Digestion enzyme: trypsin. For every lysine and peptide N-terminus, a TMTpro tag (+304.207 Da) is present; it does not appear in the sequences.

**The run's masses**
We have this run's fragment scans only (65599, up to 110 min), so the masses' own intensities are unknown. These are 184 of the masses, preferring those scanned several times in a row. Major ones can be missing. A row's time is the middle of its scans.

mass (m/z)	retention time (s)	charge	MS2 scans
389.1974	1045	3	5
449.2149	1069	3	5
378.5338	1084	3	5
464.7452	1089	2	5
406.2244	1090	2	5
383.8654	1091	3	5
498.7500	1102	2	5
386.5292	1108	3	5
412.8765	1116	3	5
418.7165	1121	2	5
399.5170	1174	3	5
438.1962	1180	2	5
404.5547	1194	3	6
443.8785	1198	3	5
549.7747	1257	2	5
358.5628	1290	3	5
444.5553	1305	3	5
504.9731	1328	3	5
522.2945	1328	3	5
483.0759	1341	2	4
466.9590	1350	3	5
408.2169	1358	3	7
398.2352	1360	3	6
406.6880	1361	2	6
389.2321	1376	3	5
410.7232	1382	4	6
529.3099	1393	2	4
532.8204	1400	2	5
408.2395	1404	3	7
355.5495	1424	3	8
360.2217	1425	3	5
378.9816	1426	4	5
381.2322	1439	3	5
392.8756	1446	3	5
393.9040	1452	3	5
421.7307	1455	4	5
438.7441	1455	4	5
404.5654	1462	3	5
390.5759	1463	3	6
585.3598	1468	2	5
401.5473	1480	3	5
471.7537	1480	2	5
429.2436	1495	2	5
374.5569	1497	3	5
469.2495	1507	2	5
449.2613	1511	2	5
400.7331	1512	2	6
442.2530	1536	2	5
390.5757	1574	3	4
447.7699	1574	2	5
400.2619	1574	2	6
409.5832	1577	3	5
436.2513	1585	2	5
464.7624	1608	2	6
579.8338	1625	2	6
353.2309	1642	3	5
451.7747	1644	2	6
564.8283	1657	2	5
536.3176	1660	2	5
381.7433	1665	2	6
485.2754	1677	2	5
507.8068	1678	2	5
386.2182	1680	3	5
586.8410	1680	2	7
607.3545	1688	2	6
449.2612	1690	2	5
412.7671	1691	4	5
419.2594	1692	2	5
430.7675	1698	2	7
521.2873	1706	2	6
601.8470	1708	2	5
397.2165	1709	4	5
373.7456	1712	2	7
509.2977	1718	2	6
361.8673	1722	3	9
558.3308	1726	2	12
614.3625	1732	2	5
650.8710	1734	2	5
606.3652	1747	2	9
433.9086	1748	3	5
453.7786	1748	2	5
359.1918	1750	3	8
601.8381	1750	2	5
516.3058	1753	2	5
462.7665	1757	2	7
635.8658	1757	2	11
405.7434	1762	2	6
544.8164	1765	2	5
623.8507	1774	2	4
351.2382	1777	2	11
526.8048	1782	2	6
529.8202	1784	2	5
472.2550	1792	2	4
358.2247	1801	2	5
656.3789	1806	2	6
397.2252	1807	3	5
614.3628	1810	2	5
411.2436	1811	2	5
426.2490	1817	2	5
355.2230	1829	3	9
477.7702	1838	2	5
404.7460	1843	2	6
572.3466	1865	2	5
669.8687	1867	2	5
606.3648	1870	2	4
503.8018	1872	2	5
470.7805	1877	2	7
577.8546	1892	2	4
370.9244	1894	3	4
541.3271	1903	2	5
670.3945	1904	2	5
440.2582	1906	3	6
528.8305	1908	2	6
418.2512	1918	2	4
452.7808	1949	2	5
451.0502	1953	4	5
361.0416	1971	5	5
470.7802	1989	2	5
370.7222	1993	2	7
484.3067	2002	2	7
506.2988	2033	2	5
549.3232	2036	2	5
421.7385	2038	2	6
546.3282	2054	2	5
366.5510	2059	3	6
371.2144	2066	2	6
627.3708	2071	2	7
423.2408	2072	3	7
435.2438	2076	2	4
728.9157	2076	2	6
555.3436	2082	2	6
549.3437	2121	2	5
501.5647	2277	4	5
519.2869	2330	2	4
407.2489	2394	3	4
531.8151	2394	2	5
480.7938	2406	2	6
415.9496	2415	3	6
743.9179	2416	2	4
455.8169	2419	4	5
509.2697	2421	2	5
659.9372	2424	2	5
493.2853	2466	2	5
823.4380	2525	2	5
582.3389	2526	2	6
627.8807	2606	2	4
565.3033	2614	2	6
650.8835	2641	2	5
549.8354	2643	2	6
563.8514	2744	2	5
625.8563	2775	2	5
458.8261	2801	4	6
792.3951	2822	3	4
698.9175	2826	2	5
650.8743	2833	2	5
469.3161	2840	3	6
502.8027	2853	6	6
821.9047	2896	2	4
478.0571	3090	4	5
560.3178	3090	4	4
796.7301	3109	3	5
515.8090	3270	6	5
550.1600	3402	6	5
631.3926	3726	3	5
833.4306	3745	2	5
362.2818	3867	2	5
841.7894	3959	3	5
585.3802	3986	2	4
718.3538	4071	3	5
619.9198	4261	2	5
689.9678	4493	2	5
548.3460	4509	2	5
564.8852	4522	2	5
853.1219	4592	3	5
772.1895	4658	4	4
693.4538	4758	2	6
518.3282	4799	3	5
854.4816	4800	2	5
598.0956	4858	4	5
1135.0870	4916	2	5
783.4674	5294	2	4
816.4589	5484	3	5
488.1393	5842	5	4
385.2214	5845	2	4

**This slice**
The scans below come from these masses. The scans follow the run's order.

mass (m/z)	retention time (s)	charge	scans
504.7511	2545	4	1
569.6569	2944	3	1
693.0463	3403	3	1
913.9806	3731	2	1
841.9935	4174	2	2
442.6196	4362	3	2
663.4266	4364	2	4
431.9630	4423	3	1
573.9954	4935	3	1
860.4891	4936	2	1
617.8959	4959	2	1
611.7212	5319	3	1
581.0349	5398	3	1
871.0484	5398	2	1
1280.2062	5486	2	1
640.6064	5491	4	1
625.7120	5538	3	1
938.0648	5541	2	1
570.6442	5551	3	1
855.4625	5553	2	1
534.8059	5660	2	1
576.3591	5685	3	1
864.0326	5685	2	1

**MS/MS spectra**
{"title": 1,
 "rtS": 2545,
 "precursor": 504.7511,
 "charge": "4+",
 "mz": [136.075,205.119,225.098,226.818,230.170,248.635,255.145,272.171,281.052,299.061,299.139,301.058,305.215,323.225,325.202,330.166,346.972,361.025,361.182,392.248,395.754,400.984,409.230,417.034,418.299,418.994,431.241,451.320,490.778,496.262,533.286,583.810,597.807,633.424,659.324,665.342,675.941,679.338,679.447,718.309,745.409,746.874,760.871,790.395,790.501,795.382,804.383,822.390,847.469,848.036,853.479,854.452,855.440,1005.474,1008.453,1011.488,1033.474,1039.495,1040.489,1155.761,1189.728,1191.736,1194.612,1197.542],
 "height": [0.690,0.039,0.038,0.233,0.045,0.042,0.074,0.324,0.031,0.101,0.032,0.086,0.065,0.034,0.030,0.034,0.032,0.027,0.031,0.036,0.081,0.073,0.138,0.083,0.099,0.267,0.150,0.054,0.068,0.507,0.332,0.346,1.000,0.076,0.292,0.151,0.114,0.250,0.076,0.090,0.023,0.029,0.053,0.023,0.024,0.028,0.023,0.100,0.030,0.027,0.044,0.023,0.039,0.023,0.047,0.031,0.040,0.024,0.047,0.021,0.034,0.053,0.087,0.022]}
Assignment: ERSPSFGEYYSHPR
Chance of being right: 99%
Alternative assignments: -
Assigned peaks: 272.171 = y2, 409.230 = y3, 205.119 = y3++, 496.262 = y4, 248.635 = y4++, 659.324 = y5, 330.166 = y5++, 822.390 = y6, 1008.453 = y8, 431.241 = b5++, 533.286 = b7++, 1194.612 = b8, 597.807 = b8++, 679.338 = b9++, 760.871 = b10++, 804.383 = b11++, 255.145 = y2-NH3, 795.382 = b11-H2O++, 225.098 = internal-SH, 136.075 = Imm-Y, 305.215 = tag ion

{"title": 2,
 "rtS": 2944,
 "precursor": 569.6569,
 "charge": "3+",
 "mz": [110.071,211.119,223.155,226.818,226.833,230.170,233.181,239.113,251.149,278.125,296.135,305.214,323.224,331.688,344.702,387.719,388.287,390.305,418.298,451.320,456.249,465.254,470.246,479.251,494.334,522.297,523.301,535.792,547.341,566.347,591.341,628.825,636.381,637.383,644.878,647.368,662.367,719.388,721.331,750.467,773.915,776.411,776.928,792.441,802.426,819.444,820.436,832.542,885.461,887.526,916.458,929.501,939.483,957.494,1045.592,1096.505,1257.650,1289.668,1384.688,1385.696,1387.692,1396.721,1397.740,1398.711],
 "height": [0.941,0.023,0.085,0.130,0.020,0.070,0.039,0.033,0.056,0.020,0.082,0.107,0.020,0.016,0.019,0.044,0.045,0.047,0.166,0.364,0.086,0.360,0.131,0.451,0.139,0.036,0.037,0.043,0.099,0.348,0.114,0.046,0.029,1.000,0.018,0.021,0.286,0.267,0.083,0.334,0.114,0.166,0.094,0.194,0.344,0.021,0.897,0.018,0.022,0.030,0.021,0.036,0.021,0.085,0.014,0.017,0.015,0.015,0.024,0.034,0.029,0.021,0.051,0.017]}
Assignment: IEN(deam)GTHIADK
Chance of being right: 99%
Alternative assignments: -
Assigned peaks: 451.320 = y1, 566.347 = y2, 637.383 = y3, 750.467 = y4, 887.526 = y5, 1045.592 = y7, 523.301 = y7++, 1289.668 = y9, 418.298 = b1, 547.341 = b2, 662.367 = b3, 719.388 = b4, 820.436 = b5, 957.494 = b6, 479.251 = b6++, 535.792 = b7++, 628.825 = b9++, 802.426 = b5-H2O, 939.483 = b6-H2O, 470.246 = b6-H2O++, 390.305 = a1, 792.441 = a5, 929.501 = a6, 211.119 = internal-TH-CO, 223.155 = internal-HI-CO, 239.113 = internal-TH, 251.149 = internal-HI, 278.125 = internal-GTH-H2O, 296.135 = internal-GTH, 110.071 = Imm-H, 305.214 = tag ion

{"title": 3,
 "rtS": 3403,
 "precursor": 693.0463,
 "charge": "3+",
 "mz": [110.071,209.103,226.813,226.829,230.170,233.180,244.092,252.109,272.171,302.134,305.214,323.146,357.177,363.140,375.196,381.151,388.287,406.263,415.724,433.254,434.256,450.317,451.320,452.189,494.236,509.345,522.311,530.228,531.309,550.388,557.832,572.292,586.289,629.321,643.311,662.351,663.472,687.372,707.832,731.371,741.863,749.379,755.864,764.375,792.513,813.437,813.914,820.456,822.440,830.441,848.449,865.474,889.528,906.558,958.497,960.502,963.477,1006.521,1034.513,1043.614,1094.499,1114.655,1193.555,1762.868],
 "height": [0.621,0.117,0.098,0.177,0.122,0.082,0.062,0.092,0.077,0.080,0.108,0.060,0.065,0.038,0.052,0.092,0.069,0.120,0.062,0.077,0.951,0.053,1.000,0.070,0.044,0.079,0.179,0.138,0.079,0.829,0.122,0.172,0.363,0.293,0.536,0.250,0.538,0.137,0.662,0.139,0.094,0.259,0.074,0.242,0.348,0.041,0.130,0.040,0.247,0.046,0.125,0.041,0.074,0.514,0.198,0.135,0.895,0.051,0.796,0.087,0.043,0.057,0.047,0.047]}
Assignment: EPMSVDAHNELVK
Chance of being right: 99%
Alternative assignments: -
Assigned peaks: 451.320 = y1, 550.388 = y2, 663.472 = y3, 792.513 = y4, 906.558 = y5, 1043.614 = y6, 522.311 = y6++, 1114.655 = y7, 557.832 = y7++, 822.440 = y12++, 434.256 = b1, 531.309 = b2, 662.351 = b3, 749.379 = b4, 848.449 = b5, 963.477 = b6, 1034.513 = b7, 586.289 = b8++, 643.311 = b9++, 707.832 = b10++, 764.375 = b11++, 813.914 = b12++, 889.528 = y5-NH3, 813.437 = y12-H2O++, 731.371 = b4-H2O, 830.441 = b5-H2O, 755.864 = b11-NH3++, 406.263 = a1, 820.456 = a5, 1006.521 = a7, 687.372 = p-NH3+++, 209.103 = internal-AH, 244.092 = internal-NE, 252.109 = internal-HN, 302.134 = internal-SVD, 323.146 = internal-AHN, 357.177 = internal-NEL, 363.140 = internal-HNE-H2O, 381.151 = internal-HNE, 452.189 = internal-AHNE, 494.236 = internal-HNEL, 530.228 = internal-PMSVD, 110.071 = Imm-H, 305.214 = tag ion

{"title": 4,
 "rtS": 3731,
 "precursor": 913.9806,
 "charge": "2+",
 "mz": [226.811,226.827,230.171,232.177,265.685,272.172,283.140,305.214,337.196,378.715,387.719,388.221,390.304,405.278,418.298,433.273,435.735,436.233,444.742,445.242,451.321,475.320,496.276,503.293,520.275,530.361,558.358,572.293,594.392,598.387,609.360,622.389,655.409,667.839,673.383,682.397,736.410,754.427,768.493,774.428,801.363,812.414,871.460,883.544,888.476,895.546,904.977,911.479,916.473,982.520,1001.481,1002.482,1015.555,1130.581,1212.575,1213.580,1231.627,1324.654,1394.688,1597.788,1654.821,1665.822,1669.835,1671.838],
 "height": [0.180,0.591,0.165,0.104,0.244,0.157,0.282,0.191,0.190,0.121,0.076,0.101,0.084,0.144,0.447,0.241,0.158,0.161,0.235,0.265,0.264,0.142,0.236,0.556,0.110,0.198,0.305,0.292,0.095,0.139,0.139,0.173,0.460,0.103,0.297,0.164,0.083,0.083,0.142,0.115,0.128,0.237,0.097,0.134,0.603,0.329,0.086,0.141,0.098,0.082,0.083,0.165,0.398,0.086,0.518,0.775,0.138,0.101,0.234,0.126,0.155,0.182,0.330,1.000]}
Assignment: QYTDVANLDQISR
Chance of being right: 99%
Alternative assignments: -
Assigned peaks: 503.293 = y4, 1015.555 = y9, 1130.581 = y10, 1231.627 = y11, 1394.688 = y12, 433.273 = b1, 812.414 = b4, 911.479 = b5, 982.520 = b6, 405.278 = a1, 904.977 = p-H2O++, 305.214 = tag ion

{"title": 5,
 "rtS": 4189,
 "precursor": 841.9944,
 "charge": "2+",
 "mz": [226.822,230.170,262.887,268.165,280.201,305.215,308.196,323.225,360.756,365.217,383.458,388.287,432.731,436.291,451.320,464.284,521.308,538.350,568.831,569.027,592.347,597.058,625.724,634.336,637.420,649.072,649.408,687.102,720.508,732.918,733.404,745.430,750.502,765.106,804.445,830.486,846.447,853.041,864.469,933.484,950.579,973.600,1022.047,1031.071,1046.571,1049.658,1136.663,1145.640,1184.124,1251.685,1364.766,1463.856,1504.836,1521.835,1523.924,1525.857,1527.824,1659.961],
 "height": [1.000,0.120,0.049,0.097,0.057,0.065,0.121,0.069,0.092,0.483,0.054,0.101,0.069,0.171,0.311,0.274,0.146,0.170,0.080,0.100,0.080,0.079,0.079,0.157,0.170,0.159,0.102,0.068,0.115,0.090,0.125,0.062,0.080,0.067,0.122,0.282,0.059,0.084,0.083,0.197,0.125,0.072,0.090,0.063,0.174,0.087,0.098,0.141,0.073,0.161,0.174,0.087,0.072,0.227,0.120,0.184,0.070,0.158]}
Assignment: EAEVAELVSK
Chance of being right: 99%
Alternative assignments: -
Assigned peaks: 451.320 = y1, 538.350 = y2, 637.420 = y3, 750.502 = y4, 950.579 = y6, 1049.658 = y7, 634.336 = b3, 733.404 = b4, 804.445 = b5, 933.484 = b6, 1046.571 = b7, 1145.640 = b8, 305.215 = tag ion

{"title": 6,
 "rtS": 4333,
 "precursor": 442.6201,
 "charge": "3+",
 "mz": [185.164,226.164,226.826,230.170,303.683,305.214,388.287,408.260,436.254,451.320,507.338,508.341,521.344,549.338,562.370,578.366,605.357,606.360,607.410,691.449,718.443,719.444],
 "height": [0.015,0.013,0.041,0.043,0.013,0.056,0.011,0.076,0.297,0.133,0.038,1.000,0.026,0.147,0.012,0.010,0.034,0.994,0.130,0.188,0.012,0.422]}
Assignment: MIGLVGK
Chance of being right: 99%
Alternative assignments: -
Assigned peaks: 451.320 = y1, 226.164 = y1++, 508.341 = y2, 607.410 = y3, 436.254 = b1, 549.338 = b2, 606.360 = b3, 719.444 = b4, 408.260 = a1, 521.344 = a2, 578.366 = a3, 691.449 = a4, 305.214 = tag ion

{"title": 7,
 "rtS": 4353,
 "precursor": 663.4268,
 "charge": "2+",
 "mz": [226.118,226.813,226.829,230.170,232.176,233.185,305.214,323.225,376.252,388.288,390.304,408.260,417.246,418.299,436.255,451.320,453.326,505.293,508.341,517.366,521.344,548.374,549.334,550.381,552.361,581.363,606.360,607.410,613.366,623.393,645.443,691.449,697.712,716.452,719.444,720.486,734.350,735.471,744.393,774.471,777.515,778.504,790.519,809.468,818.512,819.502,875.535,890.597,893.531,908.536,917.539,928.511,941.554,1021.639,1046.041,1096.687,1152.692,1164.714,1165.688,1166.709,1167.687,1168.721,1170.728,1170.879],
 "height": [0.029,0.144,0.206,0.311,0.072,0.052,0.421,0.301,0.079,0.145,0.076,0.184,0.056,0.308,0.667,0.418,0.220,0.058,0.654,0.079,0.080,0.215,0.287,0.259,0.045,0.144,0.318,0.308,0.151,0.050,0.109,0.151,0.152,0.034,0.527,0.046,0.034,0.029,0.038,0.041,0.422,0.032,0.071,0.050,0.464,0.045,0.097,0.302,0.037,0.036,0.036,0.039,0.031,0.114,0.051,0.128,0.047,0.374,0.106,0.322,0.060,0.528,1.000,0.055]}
Same neutral mass as scan 6, in a different charge state and at about the same time. The peaks in common include scan 6's b1, b2, b3, b4, y1, y2 and y3.
Assignment: MIGLVGK
Chance of being right: 99%
Alternative assignments: -
Assigned peaks: 451.320 = y1, 508.341 = y2, 607.410 = y3, 777.515 = y5, 890.597 = y6, 436.255 = b1, 549.334 = b2, 606.360 = b3, 719.444 = b4, 818.512 = b5, 875.535 = b6, 408.260 = a1, 521.344 = a2, 691.449 = a4, 790.519 = a5, 305.214 = tag ion

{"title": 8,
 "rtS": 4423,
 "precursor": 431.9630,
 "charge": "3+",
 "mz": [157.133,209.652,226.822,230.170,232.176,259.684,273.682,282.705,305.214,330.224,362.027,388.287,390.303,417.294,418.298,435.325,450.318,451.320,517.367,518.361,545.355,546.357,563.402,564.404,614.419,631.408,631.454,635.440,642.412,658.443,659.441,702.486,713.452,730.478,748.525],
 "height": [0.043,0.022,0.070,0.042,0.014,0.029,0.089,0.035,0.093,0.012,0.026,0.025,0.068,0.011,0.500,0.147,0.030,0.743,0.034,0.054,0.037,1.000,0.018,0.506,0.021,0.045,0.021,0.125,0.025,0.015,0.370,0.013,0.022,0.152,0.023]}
Assignment: LGAIAIK
Chance of being right: 85%
Alternative assignments: -
Assigned peaks: 451.320 = y1, 564.404 = y2, 282.705 = y2++, 635.440 = y3, 748.525 = y4, 418.298 = b1, 546.357 = b3, 659.441 = b4, 730.478 = b5, 390.303 = a1, 518.361 = a3, 702.486 = a5, 305.214 = tag ion

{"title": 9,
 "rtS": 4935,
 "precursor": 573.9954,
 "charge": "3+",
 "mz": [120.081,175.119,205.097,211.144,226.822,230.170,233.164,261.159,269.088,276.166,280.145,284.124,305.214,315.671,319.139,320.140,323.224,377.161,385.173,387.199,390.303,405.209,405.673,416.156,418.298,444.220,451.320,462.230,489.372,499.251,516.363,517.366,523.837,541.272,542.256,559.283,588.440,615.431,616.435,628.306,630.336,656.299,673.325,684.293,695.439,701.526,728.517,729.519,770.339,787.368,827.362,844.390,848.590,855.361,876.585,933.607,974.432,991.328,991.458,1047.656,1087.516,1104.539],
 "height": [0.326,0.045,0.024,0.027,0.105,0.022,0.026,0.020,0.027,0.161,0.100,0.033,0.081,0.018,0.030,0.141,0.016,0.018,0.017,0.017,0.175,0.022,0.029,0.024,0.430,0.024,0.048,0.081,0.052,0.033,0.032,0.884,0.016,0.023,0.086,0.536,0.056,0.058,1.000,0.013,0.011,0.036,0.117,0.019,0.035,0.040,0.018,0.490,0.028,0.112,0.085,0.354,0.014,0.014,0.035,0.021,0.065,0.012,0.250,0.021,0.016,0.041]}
Assignment: LVVLFGNNPGETR
Chance of being right: 99%
Alternative assignments: -
Assigned peaks: 175.119 = y1, 276.166 = y2, 405.209 = y3, 462.230 = y4, 559.283 = y5, 280.145 = y5++, 673.325 = y6, 787.368 = y7, 844.390 = y8, 991.458 = y9, 1104.539 = y10, 418.298 = b1, 517.366 = b2, 616.435 = b3, 729.519 = b4, 876.585 = b5, 933.607 = b6, 1047.656 = b7, 387.199 = y3-H2O, 444.220 = y4-H2O, 541.272 = y5-H2O, 542.256 = y5-NH3, 656.299 = y6-NH3, 770.339 = y7-NH3, 827.362 = y8-NH3, 974.432 = y9-NH3, 1087.516 = y10-NH3, 390.303 = a1, 489.372 = a2, 588.440 = a3, 701.526 = a4, 848.590 = a5, 205.097 = internal-FG, 233.164 = internal-LF-CO, 261.159 = internal-LF, 284.124 = internal-PGE, 319.139 = internal-FGN, 385.173 = internal-PGET, 120.081 = Imm-F, 305.214 = tag ion

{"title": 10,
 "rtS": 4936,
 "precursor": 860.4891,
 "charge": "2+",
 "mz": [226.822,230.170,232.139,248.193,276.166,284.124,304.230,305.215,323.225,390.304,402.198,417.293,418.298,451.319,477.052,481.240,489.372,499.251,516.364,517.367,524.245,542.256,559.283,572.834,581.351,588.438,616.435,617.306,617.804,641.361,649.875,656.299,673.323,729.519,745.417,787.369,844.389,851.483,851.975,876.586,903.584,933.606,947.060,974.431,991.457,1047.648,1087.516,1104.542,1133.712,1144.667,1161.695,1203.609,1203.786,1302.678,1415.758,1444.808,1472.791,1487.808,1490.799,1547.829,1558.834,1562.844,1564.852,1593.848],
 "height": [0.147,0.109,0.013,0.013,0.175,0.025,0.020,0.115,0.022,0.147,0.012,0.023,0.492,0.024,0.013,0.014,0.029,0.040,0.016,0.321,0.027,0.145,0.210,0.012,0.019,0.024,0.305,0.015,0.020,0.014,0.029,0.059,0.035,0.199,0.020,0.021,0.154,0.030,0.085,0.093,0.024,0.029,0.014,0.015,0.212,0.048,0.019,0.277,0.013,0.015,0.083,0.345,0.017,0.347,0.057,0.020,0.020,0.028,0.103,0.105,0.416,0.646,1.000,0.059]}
The same neutral mass as scan 9, at another charge and at about the same time. Recurring here: that scan's b7, y2, y5, y6, y7, y8, y9 and y10.
Assignment: LVVLFGNNPGETR
Chance of being right: 99%
Alternative assignments: -
Assigned peaks: 276.166 = y2, 559.283 = y5, 673.323 = y6, 787.369 = y7, 844.389 = y8, 991.457 = y9, 1104.542 = y10, 1203.609 = y11, 1302.678 = y12, 418.298 = b1, 517.367 = b2, 616.435 = b3, 729.519 = b4, 876.586 = b5, 933.606 = b6, 1047.648 = b7, 1161.695 = b8, 1444.808 = b11, 542.256 = y5-NH3, 656.299 = y6-NH3, 974.431 = y9-NH3, 1087.516 = y10-NH3, 1144.667 = b8-NH3, 390.304 = a1, 489.372 = a2, 588.438 = a3, 851.483 = p-H2O++, 851.975 = p-NH3++, 284.124 = internal-PGE, 305.215 = tag ion

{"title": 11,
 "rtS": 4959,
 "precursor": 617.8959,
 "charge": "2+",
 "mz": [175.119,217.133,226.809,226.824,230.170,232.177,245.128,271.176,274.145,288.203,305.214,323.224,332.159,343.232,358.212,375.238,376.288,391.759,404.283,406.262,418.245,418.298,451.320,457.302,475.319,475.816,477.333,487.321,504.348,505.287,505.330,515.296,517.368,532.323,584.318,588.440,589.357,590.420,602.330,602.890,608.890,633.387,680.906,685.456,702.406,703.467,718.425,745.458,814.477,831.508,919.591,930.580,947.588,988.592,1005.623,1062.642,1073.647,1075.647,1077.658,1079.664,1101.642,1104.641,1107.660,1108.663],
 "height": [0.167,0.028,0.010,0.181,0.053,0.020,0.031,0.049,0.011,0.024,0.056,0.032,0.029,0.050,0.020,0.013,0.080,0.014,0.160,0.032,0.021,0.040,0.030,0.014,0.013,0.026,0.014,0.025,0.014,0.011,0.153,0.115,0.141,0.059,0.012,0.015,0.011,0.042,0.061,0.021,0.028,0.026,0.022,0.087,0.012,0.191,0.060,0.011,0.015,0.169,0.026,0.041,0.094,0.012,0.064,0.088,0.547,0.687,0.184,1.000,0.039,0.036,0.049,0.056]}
Assignment: VLVSPFLR
Chance of being right: 98%
Alternative assignments: -
Assigned peaks: 175.119 = y1, 288.203 = y2, 532.323 = y4, 718.425 = y6, 831.508 = y7, 404.283 = b1, 517.368 = b2, 703.467 = b4, 947.588 = b6, 271.176 = y2-NH3, 418.245 = y3-NH3, 515.296 = y4-NH3, 602.330 = y5-NH3, 814.477 = y7-NH3, 685.456 = b4-H2O, 376.288 = a1, 588.440 = a3, 919.591 = a6, 608.890 = p-H2O++, 332.159 = internal-SPF, 358.212 = internal-PFL, 305.214 = tag ion

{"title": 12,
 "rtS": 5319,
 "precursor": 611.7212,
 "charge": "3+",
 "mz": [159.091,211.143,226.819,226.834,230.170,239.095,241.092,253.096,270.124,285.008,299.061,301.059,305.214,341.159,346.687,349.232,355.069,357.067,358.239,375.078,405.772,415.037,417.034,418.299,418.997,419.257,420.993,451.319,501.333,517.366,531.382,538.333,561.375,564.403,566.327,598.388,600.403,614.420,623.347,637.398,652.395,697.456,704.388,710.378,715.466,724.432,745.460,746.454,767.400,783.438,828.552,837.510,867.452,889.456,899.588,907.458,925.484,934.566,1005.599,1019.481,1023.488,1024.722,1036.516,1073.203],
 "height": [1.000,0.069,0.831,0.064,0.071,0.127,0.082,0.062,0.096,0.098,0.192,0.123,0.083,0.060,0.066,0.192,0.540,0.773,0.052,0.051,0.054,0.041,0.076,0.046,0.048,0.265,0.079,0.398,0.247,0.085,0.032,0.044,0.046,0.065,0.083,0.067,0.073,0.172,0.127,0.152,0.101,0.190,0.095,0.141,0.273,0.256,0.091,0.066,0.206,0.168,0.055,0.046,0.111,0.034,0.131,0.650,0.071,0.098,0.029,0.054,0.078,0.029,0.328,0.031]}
Assignment: PVITIAPLSWK
Chance of being right: 99%
Alternative assignments: -
Assigned peaks: 451.319 = y1, 637.398 = y2, 724.432 = y3, 837.510 = y4, 419.257 = y4++, 934.566 = y5, 1005.599 = y6, 501.333 = b2, 614.420 = b3, 715.466 = b4, 828.552 = b5, 899.588 = b6, 697.456 = b4-H2O, 159.091 = Imm-W, 305.214 = tag ion

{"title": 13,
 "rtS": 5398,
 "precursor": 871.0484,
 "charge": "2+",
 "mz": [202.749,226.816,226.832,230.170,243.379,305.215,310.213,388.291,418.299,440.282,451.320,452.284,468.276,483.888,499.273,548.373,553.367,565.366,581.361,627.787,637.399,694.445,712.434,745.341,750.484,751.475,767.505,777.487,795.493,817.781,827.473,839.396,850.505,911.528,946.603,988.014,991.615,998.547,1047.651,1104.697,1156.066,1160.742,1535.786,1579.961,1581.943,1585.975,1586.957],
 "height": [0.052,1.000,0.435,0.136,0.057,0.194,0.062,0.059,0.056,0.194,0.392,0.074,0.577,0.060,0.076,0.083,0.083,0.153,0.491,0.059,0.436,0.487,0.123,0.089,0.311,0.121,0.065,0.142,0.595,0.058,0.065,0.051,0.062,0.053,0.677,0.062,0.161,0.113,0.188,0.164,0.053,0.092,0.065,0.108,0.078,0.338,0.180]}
Assignment: YILTPVLWK
Chance of being right: 99%
Alternative assignments: -
Assigned peaks: 451.320 = y1, 637.399 = y2, 750.484 = y3, 946.603 = y5, 1047.651 = y6, 1160.742 = y7, 468.276 = b1, 581.361 = b2, 694.445 = b3, 795.493 = b4, 991.615 = b6, 1104.697 = b7, 777.487 = b4-H2O, 440.282 = a1, 553.367 = a2, 310.213 = internal-PVL, 305.215 = tag ion

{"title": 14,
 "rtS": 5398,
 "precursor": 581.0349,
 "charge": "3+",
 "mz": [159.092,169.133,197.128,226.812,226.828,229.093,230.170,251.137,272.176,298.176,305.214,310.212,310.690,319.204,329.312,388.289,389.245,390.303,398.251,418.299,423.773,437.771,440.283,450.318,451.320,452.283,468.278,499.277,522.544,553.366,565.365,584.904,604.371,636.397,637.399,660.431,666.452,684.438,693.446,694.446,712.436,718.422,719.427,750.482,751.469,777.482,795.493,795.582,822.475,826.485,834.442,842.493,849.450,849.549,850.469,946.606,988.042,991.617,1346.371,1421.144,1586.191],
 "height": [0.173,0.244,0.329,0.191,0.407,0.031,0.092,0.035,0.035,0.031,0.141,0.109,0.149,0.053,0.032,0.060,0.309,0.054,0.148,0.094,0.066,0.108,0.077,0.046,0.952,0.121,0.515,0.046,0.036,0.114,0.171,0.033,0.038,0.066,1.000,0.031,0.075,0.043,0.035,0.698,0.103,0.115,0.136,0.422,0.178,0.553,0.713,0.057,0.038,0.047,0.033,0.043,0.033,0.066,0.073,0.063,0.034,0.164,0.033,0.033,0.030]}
Same neutral mass as scan 13, in a different charge state and at about the same time. Recurring here: that scan's b1, b3, b4, b6, y1, y2, y3 and y5.
Assignment: YILTPVLWK
Chance of being right: 99%
Alternative assignments: -
Assigned peaks: 451.320 = y1, 637.399 = y2, 319.204 = y2++, 750.482 = y3, 849.549 = y4, 946.606 = y5, 468.278 = b1, 694.446 = b3, 795.493 = b4, 991.617 = b6, 310.690 = y2-NH3++, 777.482 = b4-H2O, 440.283 = a1, 553.366 = a2, 666.452 = a3, 169.133 = internal-PV-CO, 197.128 = internal-PV, 298.176 = internal-TPV, 310.212 = internal-PVL, 159.092 = Imm-W, 305.214 = tag ion

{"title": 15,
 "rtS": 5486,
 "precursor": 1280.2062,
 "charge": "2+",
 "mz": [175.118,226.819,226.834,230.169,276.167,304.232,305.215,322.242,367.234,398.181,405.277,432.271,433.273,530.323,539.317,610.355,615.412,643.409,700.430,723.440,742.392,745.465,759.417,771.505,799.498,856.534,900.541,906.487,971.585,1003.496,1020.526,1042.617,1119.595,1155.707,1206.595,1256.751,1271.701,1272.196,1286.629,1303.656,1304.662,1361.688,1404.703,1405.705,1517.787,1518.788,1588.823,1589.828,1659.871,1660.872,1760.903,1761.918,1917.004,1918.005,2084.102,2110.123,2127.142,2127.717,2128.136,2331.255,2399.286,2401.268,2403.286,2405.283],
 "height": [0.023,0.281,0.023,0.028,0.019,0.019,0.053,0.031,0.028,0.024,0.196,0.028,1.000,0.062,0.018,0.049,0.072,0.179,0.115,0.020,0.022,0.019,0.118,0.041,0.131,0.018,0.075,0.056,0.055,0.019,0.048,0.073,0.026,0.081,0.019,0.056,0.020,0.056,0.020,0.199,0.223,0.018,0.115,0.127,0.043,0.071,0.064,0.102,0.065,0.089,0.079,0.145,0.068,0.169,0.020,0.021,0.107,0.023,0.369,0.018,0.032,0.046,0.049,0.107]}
Assignment: QPIGVTAAITPWNFPAAMITR
Chance of being right: 99%
Alternative assignments: -
Assigned peaks: 175.118 = y1, 276.167 = y2, 759.417 = y7, 906.487 = y8, 1020.526 = y9, 1206.595 = y10, 1303.656 = y11, 1404.703 = y12, 1517.787 = y13, 1588.823 = y14, 1659.871 = y15, 1760.903 = y16, 1917.004 = y18, 2127.142 = y20, 433.273 = b1, 530.323 = b2, 643.409 = b3, 700.430 = b4, 799.498 = b5, 900.541 = b6, 971.585 = b7, 1042.617 = b8, 1155.707 = b9, 1256.751 = b10, 742.392 = y7-NH3, 1003.496 = y9-NH3, 1286.629 = y11-NH3, 2110.123 = y20-NH3, 405.277 = a1, 615.412 = a3, 771.505 = a5, 1271.701 = p-NH3++, 367.234 = internal-PIGV, 398.181 = internal-PWN, 539.317 = internal-PIGVTA, 305.215 = tag ion, 1272.196 = p-NH3++ isotope, 1304.662 = y11 isotope, 1405.705 = y12 isotope, 1518.788 = y13 isotope, 1589.828 = y14 isotope, 1660.872 = y15 isotope, 1761.918 = y16 isotope

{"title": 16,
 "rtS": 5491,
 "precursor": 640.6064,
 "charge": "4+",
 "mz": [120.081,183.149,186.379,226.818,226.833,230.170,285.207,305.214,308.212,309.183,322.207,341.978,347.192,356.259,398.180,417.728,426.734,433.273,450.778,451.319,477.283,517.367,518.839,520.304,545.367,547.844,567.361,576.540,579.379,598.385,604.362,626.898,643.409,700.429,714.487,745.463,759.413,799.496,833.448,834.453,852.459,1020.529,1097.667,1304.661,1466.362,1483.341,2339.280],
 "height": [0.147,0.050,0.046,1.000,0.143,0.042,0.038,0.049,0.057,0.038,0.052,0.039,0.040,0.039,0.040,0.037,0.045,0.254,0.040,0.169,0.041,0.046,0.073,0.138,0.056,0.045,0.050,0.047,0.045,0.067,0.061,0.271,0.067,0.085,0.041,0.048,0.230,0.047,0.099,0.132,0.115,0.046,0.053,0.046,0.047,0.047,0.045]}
Same neutral mass as scan 15, in a different charge state and at about the same time. Recurring here: that scan's b1, b3, b4, b5, y7 and y9.
Assignment: QPIGVTAAITPWNFPAAMITR
Chance of being right: 90%
Alternative assignments: -
Assigned peaks: 759.413 = y7, 1020.529 = y9, 433.273 = b1, 643.409 = b3, 700.429 = b4, 799.496 = b5, 120.081 = Imm-F, 305.214 = tag ion

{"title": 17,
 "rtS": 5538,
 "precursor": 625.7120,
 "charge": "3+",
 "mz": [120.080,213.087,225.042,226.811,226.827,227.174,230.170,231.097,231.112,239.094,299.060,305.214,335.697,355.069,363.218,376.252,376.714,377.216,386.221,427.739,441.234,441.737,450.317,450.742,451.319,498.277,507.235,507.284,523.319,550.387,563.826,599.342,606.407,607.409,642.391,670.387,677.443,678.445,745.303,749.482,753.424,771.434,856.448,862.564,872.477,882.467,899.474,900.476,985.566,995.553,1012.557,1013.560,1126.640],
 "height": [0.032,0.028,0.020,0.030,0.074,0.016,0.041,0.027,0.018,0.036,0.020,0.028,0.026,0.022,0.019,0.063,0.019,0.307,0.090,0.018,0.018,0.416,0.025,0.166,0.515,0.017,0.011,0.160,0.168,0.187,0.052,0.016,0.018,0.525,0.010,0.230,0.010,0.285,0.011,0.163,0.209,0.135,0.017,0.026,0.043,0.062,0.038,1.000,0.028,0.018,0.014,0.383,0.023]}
Assignment: AFFTELLAAGVK
Chance of being right: 99%
Alternative assignments: -
Assigned peaks: 451.319 = y1, 550.387 = y2, 607.409 = y3, 678.445 = y4, 749.482 = y5, 862.564 = y6, 376.252 = b1, 523.319 = b2, 670.387 = b3, 771.434 = b4, 900.476 = b5, 1013.560 = b6, 1126.640 = b7, 753.424 = b4-H2O, 882.467 = b5-H2O, 995.553 = b6-H2O, 642.391 = a3, 872.477 = a5, 985.566 = a6, 213.087 = internal-TE-H2O, 227.174 = internal-LL, 231.097 = internal-TE, 120.080 = Imm-F, 305.214 = tag ion

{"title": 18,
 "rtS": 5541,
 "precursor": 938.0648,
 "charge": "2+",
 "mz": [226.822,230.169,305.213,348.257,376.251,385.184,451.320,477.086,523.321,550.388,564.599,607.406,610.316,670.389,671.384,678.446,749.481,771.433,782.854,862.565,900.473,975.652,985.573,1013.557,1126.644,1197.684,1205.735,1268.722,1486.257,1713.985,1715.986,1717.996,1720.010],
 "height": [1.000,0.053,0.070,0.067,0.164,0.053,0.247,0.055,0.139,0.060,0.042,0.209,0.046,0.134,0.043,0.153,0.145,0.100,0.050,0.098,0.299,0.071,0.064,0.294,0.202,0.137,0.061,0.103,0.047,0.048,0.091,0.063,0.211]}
Same neutral mass as scan 17, in a different charge state and at about the same time. Shared peaks include scan 17's b6, b7, y1, y2, y3, y4, y5 and y6.
Assignment: AFFTELLAAGVK
Chance of being right: 99%
Alternative assignments: -
Assigned peaks: 451.320 = y1, 550.388 = y2, 607.406 = y3, 678.446 = y4, 749.481 = y5, 862.565 = y6, 975.652 = y7, 1205.735 = y9, 376.251 = b1, 523.321 = b2, 670.389 = b3, 771.433 = b4, 900.473 = b5, 1013.557 = b6, 1126.644 = b7, 1197.684 = b8, 1268.722 = b9, 348.257 = a1, 985.573 = a6, 305.213 = tag ion

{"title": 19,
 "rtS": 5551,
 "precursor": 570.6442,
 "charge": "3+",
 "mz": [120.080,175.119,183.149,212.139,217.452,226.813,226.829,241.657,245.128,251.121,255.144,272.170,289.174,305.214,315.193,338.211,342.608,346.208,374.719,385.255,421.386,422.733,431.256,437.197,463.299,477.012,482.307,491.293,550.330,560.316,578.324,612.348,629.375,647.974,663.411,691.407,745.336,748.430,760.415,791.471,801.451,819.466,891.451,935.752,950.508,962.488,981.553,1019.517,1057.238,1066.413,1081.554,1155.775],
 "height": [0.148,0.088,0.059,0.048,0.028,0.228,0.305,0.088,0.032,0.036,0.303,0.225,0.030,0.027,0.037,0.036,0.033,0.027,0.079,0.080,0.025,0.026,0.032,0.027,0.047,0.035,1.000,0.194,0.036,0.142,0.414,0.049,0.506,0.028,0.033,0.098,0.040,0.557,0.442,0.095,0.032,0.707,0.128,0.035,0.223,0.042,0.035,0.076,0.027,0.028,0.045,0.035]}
Assignment: WSLGAMMFPLPR
Chance of being right: 99%
Alternative assignments: -
Assigned peaks: 175.119 = y1, 272.170 = y2, 385.255 = y3, 482.307 = y4, 241.657 = y4++, 629.375 = y5, 315.193 = y5++, 760.415 = y6, 891.451 = y7, 962.488 = y8, 1019.517 = y9, 491.293 = b1, 578.324 = b2, 691.407 = b3, 748.430 = b4, 819.466 = b5, 950.508 = b6, 1081.554 = b7, 255.144 = y2-NH3, 612.348 = y5-NH3, 560.316 = b2-H2O, 801.451 = b5-H2O, 463.299 = a1, 550.330 = a2, 663.411 = a3, 791.471 = a5, 245.128 = internal-FP, 120.080 = Imm-F, 305.214 = tag ion

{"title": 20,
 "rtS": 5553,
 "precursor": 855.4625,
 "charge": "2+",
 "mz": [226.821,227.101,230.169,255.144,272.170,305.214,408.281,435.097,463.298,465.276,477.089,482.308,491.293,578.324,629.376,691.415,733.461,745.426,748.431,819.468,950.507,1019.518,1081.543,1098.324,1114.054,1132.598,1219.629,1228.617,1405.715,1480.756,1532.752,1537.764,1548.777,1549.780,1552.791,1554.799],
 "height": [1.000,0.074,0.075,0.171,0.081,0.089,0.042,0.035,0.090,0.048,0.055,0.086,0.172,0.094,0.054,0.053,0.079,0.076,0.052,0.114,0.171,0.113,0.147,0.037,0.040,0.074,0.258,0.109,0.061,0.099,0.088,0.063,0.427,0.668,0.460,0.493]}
Same neutral mass as scan 19, in a different charge state and at about the same time. Recurring here: that scan's b4, b5, b6, b7, y2, y4, y5 and y9.
Assignment: WSLGAMMFPLPR
Chance of being right: 99%
Alternative assignments: -
Assigned peaks: 272.170 = y2, 482.308 = y4, 629.376 = y5, 1019.518 = y9, 1132.598 = y10, 1219.629 = y11, 491.293 = b1, 578.324 = b2, 691.415 = b3, 748.431 = b4, 819.468 = b5, 950.507 = b6, 1081.543 = b7, 1228.617 = b8, 255.144 = y2-NH3, 465.276 = y4-NH3, 463.298 = a1, 305.214 = tag ion

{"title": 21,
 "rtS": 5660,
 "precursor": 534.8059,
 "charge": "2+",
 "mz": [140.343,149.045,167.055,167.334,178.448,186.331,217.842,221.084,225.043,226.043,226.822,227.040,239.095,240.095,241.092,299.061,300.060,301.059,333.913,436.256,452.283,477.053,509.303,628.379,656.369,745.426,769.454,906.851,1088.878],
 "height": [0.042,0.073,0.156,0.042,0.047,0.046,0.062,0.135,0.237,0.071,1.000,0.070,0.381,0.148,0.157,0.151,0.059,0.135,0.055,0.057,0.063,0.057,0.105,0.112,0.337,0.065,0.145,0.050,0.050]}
Assignment: no reliable match

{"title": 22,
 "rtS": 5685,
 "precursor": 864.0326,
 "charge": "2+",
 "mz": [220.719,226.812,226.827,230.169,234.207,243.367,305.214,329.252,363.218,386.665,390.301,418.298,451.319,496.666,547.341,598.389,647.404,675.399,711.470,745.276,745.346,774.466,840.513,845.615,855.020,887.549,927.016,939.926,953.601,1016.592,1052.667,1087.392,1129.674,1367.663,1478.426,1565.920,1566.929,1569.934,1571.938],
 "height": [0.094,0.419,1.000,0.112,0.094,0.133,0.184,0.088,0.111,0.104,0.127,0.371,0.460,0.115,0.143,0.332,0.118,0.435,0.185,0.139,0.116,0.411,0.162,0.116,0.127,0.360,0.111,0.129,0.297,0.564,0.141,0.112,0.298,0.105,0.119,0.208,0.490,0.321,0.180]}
Assignment: LEQVLELFK
Chance of being right: 90%
Alternative assignments: LEQVLEIFK (5%)
The sequence fits with Ile and with Leu.
Assigned peaks (top candidate): 451.319 = y1, 598.389 = y2, 711.470 = y3, 840.513 = y4, 953.601 = y5, 1052.667 = y6, 418.298 = b1, 547.341 = b2, 675.399 = b3, 774.466 = b4, 887.549 = b5, 1016.592 = b6, 1129.674 = b7, 390.301 = a1, 647.404 = a3, 855.020 = p-H2O++, 305.214 = tag ion

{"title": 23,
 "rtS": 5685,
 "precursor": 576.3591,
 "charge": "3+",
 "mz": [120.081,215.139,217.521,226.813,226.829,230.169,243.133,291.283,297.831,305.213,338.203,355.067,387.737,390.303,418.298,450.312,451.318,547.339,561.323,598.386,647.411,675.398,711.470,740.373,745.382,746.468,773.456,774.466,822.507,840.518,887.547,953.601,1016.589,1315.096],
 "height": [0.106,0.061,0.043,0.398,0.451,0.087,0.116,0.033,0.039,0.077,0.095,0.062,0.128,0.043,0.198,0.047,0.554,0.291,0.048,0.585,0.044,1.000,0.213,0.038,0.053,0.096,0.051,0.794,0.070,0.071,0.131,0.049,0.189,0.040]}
The same neutral mass as scan 22, at another charge and at about the same time. Shared peaks include that scan's b4, b5, b6, y1, y2, y3, y4 and y5.
Assignment: LEQVLELFK
Chance of being right: 90%
Alternative assignments: LEQVLEIFK (5%)
The sequence fits with Ile and with Leu.
Assigned peaks (top candidate): 451.318 = y1, 598.386 = y2, 711.470 = y3, 840.518 = y4, 953.601 = y5, 418.298 = b1, 547.339 = b2, 675.398 = b3, 774.466 = b4, 887.547 = b5, 1016.589 = b6, 822.507 = y4-H2O, 390.303 = a1, 746.468 = a4, 215.139 = internal-LE-CO, 243.133 = internal-LE, 120.081 = Imm-F, 305.213 = tag ion

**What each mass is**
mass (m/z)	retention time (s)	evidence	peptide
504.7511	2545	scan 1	ERSPSFGEYYSHPR
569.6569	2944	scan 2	IEN(deam)GTHIADK
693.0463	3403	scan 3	EPMSVDAHNELVK
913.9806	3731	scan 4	QYTDVANLDQISR
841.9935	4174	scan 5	EAEVAELVSK
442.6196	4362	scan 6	MIGLVGK
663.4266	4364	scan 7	MIGLVGK
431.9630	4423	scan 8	LGAIAIK
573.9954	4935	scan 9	LVVLFGNNPGETR
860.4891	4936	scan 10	LVVLFGNNPGETR
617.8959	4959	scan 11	VLVSPFLR
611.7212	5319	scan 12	PVITIAPLSWK
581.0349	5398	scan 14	YILTPVLWK
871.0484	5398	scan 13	YILTPVLWK
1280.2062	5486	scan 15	QPIGVTAAITPWNFPAAMITR
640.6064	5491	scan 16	QPIGVTAAITPWNFPAAMITR
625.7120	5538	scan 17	AFFTELLAAGVK
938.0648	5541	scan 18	AFFTELLAAGVK
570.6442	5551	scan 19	WSLGAMMFPLPR
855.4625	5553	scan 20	WSLGAMMFPLPR
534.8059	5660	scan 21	no label
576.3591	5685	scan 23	LEQVLELFK
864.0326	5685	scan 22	LEQVLELFK